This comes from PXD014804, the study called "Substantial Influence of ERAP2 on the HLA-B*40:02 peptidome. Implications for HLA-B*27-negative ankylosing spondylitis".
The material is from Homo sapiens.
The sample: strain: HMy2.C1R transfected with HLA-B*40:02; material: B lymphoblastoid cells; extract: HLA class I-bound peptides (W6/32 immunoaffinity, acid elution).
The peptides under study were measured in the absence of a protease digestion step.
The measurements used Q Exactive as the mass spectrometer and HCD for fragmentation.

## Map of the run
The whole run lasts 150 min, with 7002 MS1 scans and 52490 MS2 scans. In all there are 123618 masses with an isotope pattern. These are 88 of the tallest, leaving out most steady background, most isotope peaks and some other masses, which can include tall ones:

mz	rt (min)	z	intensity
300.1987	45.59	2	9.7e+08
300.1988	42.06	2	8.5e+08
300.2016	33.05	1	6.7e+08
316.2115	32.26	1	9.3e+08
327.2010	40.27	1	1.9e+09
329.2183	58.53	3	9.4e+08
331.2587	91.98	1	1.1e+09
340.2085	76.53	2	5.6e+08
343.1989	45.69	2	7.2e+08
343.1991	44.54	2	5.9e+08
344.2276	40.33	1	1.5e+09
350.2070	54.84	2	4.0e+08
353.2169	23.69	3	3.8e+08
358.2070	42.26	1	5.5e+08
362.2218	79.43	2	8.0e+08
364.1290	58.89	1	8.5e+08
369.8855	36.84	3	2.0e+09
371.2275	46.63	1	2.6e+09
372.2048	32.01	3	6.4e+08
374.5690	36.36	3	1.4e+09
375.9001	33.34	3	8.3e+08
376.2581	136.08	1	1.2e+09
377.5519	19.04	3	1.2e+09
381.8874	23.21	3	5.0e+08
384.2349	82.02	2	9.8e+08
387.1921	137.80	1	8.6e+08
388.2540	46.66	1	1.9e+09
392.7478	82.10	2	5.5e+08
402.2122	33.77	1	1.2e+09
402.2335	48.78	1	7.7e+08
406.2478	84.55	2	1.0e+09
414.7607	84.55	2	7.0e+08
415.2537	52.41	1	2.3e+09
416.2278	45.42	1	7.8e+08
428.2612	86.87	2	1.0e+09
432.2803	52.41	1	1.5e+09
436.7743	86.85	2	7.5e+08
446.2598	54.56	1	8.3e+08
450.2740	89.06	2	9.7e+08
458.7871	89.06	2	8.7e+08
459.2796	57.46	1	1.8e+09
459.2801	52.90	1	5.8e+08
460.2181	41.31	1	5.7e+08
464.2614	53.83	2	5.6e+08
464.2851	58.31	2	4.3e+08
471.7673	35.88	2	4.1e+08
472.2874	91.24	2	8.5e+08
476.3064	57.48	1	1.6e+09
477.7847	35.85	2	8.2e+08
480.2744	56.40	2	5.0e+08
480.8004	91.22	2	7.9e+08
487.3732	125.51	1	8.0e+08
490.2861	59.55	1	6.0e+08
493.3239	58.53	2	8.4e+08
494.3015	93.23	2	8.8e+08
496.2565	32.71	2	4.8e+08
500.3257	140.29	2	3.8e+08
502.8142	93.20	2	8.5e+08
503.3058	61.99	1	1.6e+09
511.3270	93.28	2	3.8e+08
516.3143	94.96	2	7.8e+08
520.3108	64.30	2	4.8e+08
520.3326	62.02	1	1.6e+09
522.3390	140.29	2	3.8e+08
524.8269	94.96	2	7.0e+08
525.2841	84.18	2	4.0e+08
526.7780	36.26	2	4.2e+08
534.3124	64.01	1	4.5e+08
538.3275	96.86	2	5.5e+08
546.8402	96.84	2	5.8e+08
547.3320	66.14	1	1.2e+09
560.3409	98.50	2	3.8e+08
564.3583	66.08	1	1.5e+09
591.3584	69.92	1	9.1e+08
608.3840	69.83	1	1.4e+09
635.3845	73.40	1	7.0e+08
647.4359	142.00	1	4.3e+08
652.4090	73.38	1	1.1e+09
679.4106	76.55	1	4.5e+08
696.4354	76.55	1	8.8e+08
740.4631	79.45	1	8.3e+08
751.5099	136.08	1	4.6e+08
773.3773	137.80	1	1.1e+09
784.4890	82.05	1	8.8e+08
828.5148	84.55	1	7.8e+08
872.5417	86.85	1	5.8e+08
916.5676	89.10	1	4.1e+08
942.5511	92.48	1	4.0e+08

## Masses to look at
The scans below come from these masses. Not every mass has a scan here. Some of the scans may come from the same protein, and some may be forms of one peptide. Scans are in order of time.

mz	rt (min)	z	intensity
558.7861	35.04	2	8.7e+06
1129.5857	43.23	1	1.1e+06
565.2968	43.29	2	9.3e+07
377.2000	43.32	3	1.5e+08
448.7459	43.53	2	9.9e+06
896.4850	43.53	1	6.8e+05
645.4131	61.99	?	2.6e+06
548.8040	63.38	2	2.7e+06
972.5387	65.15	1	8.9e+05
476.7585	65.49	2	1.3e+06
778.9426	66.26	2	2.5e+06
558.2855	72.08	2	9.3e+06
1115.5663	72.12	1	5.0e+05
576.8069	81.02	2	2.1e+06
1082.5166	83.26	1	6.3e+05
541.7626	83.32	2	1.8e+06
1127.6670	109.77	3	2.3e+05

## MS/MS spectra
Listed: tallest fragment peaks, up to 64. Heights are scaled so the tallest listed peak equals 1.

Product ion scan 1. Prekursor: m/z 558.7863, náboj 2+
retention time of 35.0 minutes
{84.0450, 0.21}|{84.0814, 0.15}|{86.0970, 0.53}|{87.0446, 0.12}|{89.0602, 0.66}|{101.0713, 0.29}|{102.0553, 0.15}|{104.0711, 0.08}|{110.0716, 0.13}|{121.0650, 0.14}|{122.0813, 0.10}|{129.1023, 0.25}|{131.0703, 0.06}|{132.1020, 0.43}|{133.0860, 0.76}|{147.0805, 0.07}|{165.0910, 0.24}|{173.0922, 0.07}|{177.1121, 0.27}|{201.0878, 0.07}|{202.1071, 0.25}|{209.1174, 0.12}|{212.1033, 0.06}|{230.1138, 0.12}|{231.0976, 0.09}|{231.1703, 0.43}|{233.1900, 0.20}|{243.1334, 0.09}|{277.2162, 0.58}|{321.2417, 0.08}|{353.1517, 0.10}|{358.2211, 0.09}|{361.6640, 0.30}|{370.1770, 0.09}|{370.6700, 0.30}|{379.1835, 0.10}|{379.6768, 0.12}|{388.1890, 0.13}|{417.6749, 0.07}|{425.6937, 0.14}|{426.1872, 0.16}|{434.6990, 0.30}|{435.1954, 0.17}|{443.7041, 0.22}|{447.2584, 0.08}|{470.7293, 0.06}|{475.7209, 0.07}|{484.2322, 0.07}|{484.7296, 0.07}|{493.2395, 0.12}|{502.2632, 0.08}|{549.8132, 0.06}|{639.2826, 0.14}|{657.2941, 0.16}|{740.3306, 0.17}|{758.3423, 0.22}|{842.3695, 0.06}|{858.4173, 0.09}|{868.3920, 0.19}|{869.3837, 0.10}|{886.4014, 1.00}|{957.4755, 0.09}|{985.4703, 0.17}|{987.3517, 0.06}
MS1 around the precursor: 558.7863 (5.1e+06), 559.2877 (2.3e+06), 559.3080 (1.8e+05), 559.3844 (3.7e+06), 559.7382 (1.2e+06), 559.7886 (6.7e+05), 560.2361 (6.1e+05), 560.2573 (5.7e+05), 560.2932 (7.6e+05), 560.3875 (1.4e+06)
Labelled peaks: 132.1020 (y1), 231.1703 (y2), 657.2941 (b5), 758.3423 (b6), 379.6768 (b6²⁺), 886.4014 (b7), 443.7041 (b7²⁺), 985.4703 (b8), 493.2395 (b8²⁺), 639.2826 (b5-H2O), 740.3306 (b6-H2O), 370.6700 (b6-H2O²⁺), 868.3920 (b7-H2O), 434.6990 (b7-H2O²⁺), 435.1954 (b7-NH3²⁺), 484.2322 (b8-H2O²⁺), 484.7296 (b8-NH3²⁺), 102.0553 (a1), 231.0976 (a2), 957.4755 (a8), 212.1033 (QT-H2O internal), 230.1138 (QT internal), 84.0450 (imm E-H2O), 86.0970 (imm L/I), 101.0713 (imm Q)
Rank 1: EERNQTQVL
Est. probability: 95%
Other candidates: none
Source protein: FAS-associated factor 2 (FAF2, Q96CS3)

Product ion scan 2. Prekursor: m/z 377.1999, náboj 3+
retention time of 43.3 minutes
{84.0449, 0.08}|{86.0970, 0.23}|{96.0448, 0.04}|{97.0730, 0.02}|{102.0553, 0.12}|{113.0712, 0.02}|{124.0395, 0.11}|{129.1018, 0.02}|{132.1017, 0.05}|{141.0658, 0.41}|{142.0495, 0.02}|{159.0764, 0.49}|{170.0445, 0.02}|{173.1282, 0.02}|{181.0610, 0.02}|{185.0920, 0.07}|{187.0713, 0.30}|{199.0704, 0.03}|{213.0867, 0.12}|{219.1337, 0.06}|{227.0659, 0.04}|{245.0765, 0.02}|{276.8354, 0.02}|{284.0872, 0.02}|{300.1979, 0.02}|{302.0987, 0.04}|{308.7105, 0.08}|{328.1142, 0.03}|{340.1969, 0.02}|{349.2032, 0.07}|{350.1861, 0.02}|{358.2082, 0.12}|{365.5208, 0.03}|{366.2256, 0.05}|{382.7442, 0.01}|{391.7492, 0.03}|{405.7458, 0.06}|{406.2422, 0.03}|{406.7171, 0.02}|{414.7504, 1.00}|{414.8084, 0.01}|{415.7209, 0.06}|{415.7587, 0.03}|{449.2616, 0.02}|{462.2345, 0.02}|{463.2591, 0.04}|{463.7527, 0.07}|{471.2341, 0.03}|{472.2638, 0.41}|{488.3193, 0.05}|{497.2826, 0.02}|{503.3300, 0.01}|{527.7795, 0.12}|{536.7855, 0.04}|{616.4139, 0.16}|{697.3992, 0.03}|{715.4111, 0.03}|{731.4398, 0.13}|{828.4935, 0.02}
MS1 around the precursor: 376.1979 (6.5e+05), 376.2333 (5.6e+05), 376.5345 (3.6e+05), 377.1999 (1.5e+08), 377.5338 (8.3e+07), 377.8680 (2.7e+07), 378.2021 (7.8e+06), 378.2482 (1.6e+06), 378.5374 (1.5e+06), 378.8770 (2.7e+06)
Labelled peaks: 132.1017 (y1), 219.1337 (y2), 488.3193 (y4), 616.4139 (y5), 308.7105 (y5²⁺), 731.4398 (y6), 366.2256 (y6²⁺), 828.4935 (y7), 414.7504 (y7²⁺), 276.8354 (y7³⁺), 472.2638 (y8²⁺), 536.7855 (y9²⁺), 187.0713 (b2), 302.0987 (b3), 300.1979 (y5-NH3²⁺), 405.7458 (y7-H2O²⁺), 463.2591 (y8-H2O²⁺), 463.7527 (y8-NH3²⁺), 527.7795 (y9-H2O²⁺), 284.0872 (b3-H2O), 159.0764 (a2), 185.0920 (DP-CO internal), 213.0867 (DP internal), 227.0659 (ED-H2O internal), 245.0765 (ED internal), 328.1142 (DPD internal), 497.2826 (PDKR internal), 697.3992 (PDKRIS internal), 84.0449 (imm E-H2O), 86.0970 (imm L/I), 102.0553 (imm E)
Rank 1: GEDPDKRISI
Est. probability: 99%
Other candidates: none
Source protein: Histone deacetylase 2 (HDAC2, Q92769)

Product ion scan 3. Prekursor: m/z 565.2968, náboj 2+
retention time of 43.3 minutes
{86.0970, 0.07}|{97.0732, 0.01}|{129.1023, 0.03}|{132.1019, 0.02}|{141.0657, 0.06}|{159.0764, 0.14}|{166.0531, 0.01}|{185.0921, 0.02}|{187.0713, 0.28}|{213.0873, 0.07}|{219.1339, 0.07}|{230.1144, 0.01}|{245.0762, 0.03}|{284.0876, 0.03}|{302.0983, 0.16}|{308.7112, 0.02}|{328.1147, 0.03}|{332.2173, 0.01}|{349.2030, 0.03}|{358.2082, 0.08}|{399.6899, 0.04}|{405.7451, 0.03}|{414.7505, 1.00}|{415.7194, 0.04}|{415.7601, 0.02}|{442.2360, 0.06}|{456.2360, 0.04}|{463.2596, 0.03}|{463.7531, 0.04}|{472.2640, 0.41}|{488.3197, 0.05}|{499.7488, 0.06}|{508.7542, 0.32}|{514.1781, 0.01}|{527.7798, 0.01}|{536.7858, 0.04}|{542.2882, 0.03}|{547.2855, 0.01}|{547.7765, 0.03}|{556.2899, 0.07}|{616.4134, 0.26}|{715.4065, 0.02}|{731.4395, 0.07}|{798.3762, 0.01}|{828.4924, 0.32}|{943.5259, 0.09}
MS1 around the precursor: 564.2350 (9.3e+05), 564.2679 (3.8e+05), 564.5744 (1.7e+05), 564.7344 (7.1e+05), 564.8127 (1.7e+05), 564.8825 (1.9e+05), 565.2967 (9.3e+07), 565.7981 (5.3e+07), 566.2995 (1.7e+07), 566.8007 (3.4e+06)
The same neutral mass as scan 2, at another charge and at about the same time. The peaks in common include scan 2's y4, y5, y5²⁺, y6, y7, y7²⁺, y8²⁺ and y9²⁺.
Labelled peaks: 132.1019 (y1), 219.1339 (y2), 332.2173 (y3), 488.3197 (y4), 616.4134 (y5), 308.7112 (y5²⁺), 731.4395 (y6), 828.4924 (y7), 414.7505 (y7²⁺), 943.5259 (y8), 472.2640 (y8²⁺), 536.7858 (y9²⁺), 187.0713 (b2), 302.0983 (b3), 514.1781 (b5), 798.3762 (b7), 399.6899 (b7²⁺), 456.2360 (b8²⁺), 499.7488 (b9²⁺), 405.7451 (y7-H2O²⁺), 463.2596 (y8-H2O²⁺), 463.7531 (y8-NH3²⁺), 527.7798 (y9-H2O²⁺), 284.0876 (b3-H2O), 159.0764 (a2), 556.2899 (precursor-H2O²⁺), 185.0921 (DP-CO internal), 213.0873 (DP internal), 245.0762 (ED internal), 328.1147 (DPD internal), 86.0970 (imm L/I)
Rank 1: GEDPDKRISI
Est. probability: 99%
Other candidates: none
Source protein: Histone deacetylase 2 (HDAC2, Q92769)

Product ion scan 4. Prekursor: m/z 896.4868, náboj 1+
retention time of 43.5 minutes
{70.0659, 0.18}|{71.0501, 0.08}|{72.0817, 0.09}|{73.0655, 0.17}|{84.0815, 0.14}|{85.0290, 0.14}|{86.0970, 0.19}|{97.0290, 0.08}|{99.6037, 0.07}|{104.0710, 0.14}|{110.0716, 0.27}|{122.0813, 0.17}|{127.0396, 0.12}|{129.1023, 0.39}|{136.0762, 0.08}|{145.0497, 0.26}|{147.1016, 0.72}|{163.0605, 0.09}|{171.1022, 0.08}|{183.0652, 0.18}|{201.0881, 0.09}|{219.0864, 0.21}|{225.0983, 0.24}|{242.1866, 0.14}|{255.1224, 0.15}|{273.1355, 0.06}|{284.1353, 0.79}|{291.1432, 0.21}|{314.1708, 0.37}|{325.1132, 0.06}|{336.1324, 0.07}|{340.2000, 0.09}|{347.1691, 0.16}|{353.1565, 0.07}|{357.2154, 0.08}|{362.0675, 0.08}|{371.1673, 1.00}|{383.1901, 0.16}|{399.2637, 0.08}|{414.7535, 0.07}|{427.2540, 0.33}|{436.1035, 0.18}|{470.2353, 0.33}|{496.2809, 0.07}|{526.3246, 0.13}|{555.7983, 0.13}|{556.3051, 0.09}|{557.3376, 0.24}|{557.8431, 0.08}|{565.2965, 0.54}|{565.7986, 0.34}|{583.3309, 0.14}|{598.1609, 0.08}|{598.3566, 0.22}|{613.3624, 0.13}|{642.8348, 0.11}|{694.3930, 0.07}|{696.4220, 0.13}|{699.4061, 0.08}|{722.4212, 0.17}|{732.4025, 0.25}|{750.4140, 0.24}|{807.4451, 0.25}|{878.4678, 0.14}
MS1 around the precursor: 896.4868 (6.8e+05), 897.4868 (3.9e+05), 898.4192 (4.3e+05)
Labelled peaks: 284.1353 (y3), 371.1673 (y4), 470.2353 (y5), 201.0881 (b2), 314.1708 (b3), 427.2540 (b4), 526.3246 (b5), 613.3624 (b6), 750.4140 (b7), 807.4451 (b8), 353.1565 (y4-H2O), 732.4025 (b7-H2O), 722.4212 (a7), 878.4678 (precursor-H2O), 72.0817 (imm V), 86.0970 (imm L/I), 110.0716 (imm H)
Rank 1: AELLVSHGA
Est. probability: 99%
Other candidates: none
Source protein: Protein phosphatase 1 regulatory inhibitor subunit 16B (PPP1R16B, Q96T49)

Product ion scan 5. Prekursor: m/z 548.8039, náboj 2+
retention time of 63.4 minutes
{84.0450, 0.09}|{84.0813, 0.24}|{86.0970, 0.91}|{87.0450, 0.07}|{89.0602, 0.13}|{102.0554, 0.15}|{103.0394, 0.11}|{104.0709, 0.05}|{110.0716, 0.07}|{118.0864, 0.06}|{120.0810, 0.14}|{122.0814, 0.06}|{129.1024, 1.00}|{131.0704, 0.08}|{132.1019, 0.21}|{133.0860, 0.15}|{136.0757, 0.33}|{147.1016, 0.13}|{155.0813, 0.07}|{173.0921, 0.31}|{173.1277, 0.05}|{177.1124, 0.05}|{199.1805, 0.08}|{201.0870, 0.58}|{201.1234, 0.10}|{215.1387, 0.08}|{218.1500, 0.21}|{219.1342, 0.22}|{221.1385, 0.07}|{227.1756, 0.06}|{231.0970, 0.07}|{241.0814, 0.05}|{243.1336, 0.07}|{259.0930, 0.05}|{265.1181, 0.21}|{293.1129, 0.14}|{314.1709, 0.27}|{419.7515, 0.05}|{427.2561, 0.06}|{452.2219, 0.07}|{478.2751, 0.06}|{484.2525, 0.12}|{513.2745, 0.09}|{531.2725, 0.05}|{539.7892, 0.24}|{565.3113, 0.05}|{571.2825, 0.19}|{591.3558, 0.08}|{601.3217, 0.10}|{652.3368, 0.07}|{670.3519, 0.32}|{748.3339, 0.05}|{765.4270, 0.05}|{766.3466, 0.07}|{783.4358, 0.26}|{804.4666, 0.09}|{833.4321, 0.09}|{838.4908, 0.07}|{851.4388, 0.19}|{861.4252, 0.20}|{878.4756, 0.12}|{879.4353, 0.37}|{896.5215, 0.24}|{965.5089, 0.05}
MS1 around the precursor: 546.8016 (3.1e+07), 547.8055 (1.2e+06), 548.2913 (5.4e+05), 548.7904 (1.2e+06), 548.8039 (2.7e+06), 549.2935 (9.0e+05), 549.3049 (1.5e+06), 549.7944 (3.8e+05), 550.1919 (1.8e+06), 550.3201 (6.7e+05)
Relative to scan 4, this peptide measures about 200.11 Da heavier. Recurring here: that scan's b2, b3 and b4. Moved by the same mass: scan 4's y3 to 484.2525 (y5 here), y4 to 571.2825 (y6 here), y5 to 670.3519 (y7 here).
Labelled peaks: 132.1019 (y1), 219.1342 (y2), 484.2525 (y5), 571.2825 (y6), 670.3519 (y7), 783.4358 (y8), 896.5215 (y9), 201.0870 (b2), 314.1709 (b3), 427.2561 (b4), 878.4756 (b9), 965.5089 (b10), 201.1234 (y2-H2O), 652.3368 (y7-H2O), 765.4270 (y8-H2O), 173.0921 (a2), 199.1805 (LL-CO internal), 215.1387 (EL-CO internal), 227.1756 (LL internal), 243.1336 (EL internal), 84.0450 (imm E-H2O), 86.0970 (imm L/I), 102.0554 (imm E), 110.0716 (imm H)
Rank 1: AELLVSHGASL
Est. probability: 99%
Other candidates: none
Source protein: Protein phosphatase 1 regulatory inhibitor subunit 16B (PPP1R16B, Q96T49)

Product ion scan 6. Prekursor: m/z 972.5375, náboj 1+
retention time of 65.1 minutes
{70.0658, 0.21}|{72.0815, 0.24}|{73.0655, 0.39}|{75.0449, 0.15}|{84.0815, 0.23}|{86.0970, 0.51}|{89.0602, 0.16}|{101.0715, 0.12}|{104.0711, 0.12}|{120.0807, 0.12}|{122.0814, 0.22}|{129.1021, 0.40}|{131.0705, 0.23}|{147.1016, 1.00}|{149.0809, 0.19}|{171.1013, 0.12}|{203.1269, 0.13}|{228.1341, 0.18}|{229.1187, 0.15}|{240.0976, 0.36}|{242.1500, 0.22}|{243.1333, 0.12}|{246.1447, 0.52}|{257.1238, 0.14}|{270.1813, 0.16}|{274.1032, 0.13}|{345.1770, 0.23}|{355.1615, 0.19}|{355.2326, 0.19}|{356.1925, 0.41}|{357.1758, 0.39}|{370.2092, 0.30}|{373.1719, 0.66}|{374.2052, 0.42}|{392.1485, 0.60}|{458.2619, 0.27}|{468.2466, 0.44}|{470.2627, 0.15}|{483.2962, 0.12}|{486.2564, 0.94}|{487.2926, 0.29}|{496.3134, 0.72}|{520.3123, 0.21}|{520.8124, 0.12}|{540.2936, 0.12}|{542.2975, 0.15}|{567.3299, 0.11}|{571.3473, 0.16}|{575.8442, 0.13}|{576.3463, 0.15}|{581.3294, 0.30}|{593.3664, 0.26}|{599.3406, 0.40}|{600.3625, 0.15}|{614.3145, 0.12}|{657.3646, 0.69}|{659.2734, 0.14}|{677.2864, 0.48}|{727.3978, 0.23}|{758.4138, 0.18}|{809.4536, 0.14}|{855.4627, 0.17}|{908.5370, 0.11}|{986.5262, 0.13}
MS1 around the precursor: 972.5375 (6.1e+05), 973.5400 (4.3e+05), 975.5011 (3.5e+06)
Labelled peaks: 246.1447 (y2), 374.2052 (y3), 487.2926 (y4), 274.1032 (b3), 373.1719 (b4), 486.2564 (b5), 599.3406 (b6), 727.3978 (b7), 855.4627 (b8), 228.1341 (y2-H2O), 356.1925 (y3-H2O), 470.2627 (y4-NH3), 355.1615 (b4-H2O), 468.2466 (b5-H2O), 581.3294 (b6-H2O), 345.1770 (a4), 458.2619 (a5), 571.3473 (a6), 270.1813 (GVI internal), 355.2326 (IIQ internal), 370.2092 (IQQ internal), 483.2962 (IIQQ internal), 72.0815 (imm V), 86.0970 (imm L/I), 101.0715 (imm Q)
Rank 1: SEGVIIQQV
Est. probability: 99%
Other candidates: none
Source protein: Spermatogenesis-associated protein 7 (SPATA7, Q9P0W8)

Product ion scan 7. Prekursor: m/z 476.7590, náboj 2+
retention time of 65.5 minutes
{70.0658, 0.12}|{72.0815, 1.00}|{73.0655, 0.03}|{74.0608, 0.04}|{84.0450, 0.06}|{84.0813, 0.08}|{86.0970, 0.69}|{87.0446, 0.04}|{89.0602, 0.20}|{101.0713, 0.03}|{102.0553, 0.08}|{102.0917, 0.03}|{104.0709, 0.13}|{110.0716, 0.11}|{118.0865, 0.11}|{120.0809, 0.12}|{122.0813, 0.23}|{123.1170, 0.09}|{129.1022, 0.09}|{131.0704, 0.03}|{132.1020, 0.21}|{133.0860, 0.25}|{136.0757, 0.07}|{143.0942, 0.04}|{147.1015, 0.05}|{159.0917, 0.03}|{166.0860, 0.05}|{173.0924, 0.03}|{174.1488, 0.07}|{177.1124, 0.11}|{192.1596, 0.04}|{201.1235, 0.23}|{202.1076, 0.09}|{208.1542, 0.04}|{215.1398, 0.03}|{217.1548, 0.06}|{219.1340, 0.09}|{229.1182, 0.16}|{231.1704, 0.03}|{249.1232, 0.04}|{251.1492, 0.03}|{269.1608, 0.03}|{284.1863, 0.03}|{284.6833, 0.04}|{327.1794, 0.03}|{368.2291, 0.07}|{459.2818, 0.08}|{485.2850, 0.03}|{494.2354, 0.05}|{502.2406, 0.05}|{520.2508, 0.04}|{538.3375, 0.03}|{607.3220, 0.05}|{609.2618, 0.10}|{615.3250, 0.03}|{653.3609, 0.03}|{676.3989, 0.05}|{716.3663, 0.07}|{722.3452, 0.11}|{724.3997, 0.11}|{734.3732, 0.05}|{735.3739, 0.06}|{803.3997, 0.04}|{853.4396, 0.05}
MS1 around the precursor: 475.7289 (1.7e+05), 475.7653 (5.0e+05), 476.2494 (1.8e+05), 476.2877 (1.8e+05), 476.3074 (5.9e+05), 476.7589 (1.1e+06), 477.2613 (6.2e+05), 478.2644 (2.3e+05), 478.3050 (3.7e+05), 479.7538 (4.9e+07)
Labelled peaks: 118.0865 (y1), 231.1704 (y2), 368.2291 (y3), 538.3375 (y5), 653.3609 (y6), 724.3997 (y7), 853.4396 (y8), 229.1182 (b2), 722.3452 (b7), 201.1235 (a2), 251.1492 (IH internal), 72.0815 (imm V), 84.0450 (imm E-H2O), 86.0970 (imm L/I), 102.0553 (imm E), 110.0716 (imm H)
Rank 1: VEADGIHLV
Est. probability: 99%
Other candidates: none
Source protein: Protein-associating with the carboxyl-terminal domain of ezrin (SCYL3, Q8IZE3)

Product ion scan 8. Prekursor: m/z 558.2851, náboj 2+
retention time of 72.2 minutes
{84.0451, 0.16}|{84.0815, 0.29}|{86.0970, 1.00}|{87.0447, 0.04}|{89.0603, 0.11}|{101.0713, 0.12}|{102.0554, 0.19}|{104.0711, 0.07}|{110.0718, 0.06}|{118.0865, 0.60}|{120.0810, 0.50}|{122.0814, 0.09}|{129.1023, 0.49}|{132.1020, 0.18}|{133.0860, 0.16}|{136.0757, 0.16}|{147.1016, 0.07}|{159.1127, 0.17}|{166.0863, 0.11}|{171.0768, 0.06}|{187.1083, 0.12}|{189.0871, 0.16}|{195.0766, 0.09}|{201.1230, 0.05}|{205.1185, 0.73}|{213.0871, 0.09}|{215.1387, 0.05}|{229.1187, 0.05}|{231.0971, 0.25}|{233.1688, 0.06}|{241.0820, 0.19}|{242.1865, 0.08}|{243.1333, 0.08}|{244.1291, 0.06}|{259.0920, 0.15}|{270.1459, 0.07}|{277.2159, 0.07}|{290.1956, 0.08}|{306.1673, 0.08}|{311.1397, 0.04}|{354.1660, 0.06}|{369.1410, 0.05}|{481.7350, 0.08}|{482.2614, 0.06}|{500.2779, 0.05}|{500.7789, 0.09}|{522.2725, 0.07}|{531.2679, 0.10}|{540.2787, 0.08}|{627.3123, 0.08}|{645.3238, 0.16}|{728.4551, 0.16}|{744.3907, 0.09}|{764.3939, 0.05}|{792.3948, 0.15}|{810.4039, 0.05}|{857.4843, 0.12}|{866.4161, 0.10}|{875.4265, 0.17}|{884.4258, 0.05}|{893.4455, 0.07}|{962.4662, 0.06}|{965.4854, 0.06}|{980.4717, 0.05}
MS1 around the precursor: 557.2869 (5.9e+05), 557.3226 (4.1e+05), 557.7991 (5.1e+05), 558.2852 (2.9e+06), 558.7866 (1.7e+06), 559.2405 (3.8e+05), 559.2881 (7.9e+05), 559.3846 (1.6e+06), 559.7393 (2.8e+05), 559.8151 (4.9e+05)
Labelled peaks: 118.0865 (y1), 205.1185 (y2), 306.1673 (y3), 744.3907 (y6), 857.4843 (y7), 259.0920 (b2), 500.2779 (b4), 810.4039 (b6), 187.1083 (y2-H2O), 241.0820 (b2-H2O), 354.1660 (b3-H2O), 482.2614 (b4-H2O), 645.3238 (b5-H2O), 792.3948 (b6-H2O), 893.4455 (b7-H2O), 980.4717 (b8-H2O), 102.0554 (a1), 231.0971 (a2), 171.0768 (TS-H2O internal), 189.0871 (TS internal), 215.1387 (EL-CO internal), 242.1865 (LK internal), 243.1333 (EL internal), 311.1397 (YF internal), 540.2787 (KYFT internal), 84.0451 (imm E-H2O), 84.0815 (imm K-NH3), 86.0970 (imm L/I), 120.0810 (imm F), 136.0757 (imm Y)
Rank 1: EELKYFTSV
Est. probability: 99%
Other candidates: none
Source protein: Basic leucine zipper transcriptional factor ATF-like (BATF, Q16520)

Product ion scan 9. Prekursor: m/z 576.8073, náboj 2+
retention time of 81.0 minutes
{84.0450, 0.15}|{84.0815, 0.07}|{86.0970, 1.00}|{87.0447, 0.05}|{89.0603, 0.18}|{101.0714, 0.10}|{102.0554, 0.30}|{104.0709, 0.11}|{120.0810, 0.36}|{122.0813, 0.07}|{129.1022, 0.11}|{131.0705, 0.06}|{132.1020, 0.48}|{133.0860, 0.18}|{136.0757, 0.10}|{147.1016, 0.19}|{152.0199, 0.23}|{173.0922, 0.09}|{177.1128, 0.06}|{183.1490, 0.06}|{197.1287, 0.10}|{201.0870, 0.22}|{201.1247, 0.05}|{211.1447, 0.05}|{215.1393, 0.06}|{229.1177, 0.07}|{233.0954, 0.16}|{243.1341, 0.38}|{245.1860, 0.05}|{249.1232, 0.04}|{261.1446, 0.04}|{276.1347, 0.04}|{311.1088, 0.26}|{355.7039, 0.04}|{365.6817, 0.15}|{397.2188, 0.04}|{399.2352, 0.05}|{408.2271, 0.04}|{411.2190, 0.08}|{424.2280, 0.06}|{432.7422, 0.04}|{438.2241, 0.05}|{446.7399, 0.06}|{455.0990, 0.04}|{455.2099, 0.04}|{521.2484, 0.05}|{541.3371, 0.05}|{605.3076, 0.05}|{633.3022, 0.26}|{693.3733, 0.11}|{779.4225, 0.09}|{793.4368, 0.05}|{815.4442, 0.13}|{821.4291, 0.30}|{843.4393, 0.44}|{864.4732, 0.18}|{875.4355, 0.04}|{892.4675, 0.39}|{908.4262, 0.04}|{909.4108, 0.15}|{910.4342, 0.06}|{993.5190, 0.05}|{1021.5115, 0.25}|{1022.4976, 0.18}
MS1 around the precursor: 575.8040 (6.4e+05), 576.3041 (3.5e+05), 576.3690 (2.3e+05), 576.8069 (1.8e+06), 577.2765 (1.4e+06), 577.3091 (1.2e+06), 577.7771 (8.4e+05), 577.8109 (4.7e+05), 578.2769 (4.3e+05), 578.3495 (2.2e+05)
Labelled peaks: 132.1020 (y1), 261.1446 (y2), 243.1341 (b2), 399.2352 (b3), 693.3733 (b5), 821.4291 (b6), 411.2190 (b6²⁺), 892.4675 (b7), 446.7399 (b7²⁺), 1021.5115 (b8), 1022.4976 (y8-NH3), 875.4355 (b7-NH3), 438.2241 (b7-NH3²⁺), 215.1393 (a2), 793.4368 (a6), 864.4732 (a7), 993.5190 (a8), 173.0922 (AE-CO internal), 201.0870 (AE internal), 276.1347 (FQ internal), 84.0450 (imm E-H2O), 86.0970 (imm L/I), 101.0714 (imm Q), 102.0554 (imm E), 120.0810 (imm F)
Rank 1: IERFFQAEL
Est. probability: 99%
Other candidates: none
Source protein: Interleukin-1 receptor-associated kinase-like 2 (IRAK2, O43187)

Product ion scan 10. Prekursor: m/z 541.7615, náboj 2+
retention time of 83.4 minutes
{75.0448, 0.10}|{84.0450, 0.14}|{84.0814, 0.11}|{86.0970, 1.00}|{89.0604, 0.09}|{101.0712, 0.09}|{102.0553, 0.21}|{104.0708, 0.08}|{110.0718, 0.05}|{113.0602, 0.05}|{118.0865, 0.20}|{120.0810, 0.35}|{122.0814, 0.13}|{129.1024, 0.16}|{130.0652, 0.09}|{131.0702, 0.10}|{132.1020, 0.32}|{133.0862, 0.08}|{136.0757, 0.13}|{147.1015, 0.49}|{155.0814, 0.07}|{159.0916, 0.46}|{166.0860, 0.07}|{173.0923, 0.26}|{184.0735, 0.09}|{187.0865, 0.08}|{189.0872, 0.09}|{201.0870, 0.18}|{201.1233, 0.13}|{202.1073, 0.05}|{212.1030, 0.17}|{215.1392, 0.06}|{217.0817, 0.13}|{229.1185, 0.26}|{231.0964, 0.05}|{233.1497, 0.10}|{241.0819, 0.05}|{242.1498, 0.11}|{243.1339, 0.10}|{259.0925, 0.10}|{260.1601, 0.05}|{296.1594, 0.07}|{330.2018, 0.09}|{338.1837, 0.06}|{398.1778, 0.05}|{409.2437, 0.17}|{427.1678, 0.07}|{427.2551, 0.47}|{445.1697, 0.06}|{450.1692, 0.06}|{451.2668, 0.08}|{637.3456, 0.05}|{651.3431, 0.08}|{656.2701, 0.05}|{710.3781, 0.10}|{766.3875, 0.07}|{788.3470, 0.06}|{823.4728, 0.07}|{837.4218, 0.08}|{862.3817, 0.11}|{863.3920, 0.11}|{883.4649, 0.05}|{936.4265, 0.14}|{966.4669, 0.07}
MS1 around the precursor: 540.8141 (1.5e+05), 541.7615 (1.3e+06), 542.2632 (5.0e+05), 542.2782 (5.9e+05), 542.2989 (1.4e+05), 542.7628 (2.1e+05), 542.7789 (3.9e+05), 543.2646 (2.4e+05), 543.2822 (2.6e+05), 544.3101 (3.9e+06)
Labelled peaks: 132.1020 (y1), 233.1497 (y2), 330.2018 (y3), 427.2551 (y4), 259.0925 (b2), 445.1697 (b3), 656.2701 (b5), 215.1392 (y2-H2O), 409.2437 (y4-H2O), 241.0819 (b2-H2O), 102.0553 (a1), 231.0964 (a2), 296.1594 (PPT internal), 84.0450 (imm E-H2O), 86.0970 (imm L/I), 159.0916 (imm W)
Rank 1: EEWPNPPTL
Est. probability: 99%
Other candidates: none
Source protein: FAS-associated factor 2 (FAF2, Q96CS3)

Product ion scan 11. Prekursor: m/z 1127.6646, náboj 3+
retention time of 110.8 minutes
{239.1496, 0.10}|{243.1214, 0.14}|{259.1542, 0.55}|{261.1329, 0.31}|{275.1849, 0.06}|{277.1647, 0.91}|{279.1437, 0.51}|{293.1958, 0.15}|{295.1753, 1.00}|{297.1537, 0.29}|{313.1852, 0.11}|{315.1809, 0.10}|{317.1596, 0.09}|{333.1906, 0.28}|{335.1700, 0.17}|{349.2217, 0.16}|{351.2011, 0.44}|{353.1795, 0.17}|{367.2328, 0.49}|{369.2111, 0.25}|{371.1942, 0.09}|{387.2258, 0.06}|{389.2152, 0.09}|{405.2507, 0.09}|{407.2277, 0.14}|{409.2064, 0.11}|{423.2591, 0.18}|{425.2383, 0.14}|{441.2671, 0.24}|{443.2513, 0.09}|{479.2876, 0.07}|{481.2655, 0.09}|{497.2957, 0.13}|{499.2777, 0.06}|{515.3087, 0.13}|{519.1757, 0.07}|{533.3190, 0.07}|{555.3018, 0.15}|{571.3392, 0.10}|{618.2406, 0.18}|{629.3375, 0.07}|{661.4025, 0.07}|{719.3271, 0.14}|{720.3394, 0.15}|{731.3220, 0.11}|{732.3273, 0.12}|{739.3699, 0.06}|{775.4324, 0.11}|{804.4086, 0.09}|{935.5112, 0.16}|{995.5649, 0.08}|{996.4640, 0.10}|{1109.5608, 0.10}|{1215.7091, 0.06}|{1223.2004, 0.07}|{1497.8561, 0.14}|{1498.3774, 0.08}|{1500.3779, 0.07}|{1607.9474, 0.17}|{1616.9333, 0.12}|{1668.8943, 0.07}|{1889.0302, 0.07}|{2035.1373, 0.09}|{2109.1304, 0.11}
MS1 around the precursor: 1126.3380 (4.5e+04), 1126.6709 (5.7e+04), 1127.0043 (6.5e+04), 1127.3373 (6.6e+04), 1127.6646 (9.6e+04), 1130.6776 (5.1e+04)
Labelled peaks: no assignments
Rank 1: unassigned

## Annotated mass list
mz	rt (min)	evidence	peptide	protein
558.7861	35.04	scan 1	EERNQTQVL	FAF2
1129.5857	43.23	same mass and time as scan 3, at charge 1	GEDPDKRISI	HDAC2
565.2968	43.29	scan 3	GEDPDKRISI	HDAC2
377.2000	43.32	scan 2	GEDPDKRISI	HDAC2
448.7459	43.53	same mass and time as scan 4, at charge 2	AELLVSHGA	PPP1R16B
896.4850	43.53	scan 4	AELLVSHGA	PPP1R16B
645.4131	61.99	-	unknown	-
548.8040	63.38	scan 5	AELLVSHGASL	PPP1R16B
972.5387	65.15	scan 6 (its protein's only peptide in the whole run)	SEGVIIQQV	SPATA7 (rests on one peptide)
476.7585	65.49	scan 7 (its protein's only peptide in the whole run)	VEADGIHLV	SCYL3 (rests on one peptide)
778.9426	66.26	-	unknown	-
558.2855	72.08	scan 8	EELKYFTSV	BATF
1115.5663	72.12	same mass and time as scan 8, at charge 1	EELKYFTSV	BATF
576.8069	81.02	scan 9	IERFFQAEL	IRAK2
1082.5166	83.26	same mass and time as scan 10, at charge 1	EEWPNPPTL	FAF2
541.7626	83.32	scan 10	EEWPNPPTL	FAF2
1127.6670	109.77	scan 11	unknown	-

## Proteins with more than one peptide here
- Scans 1 and 10: 2 peptides of FAS-associated factor 2 (FAF2, Q96CS3). These scans cover residues 281-289 and 418-426 of its 445 residues.
- Scans 4 and 5: 2 peptides of Protein phosphatase 1 regulatory inhibitor subunit 16B (PPP1R16B, Q96T49). These scans cover residues 278-288 of its 567 residues.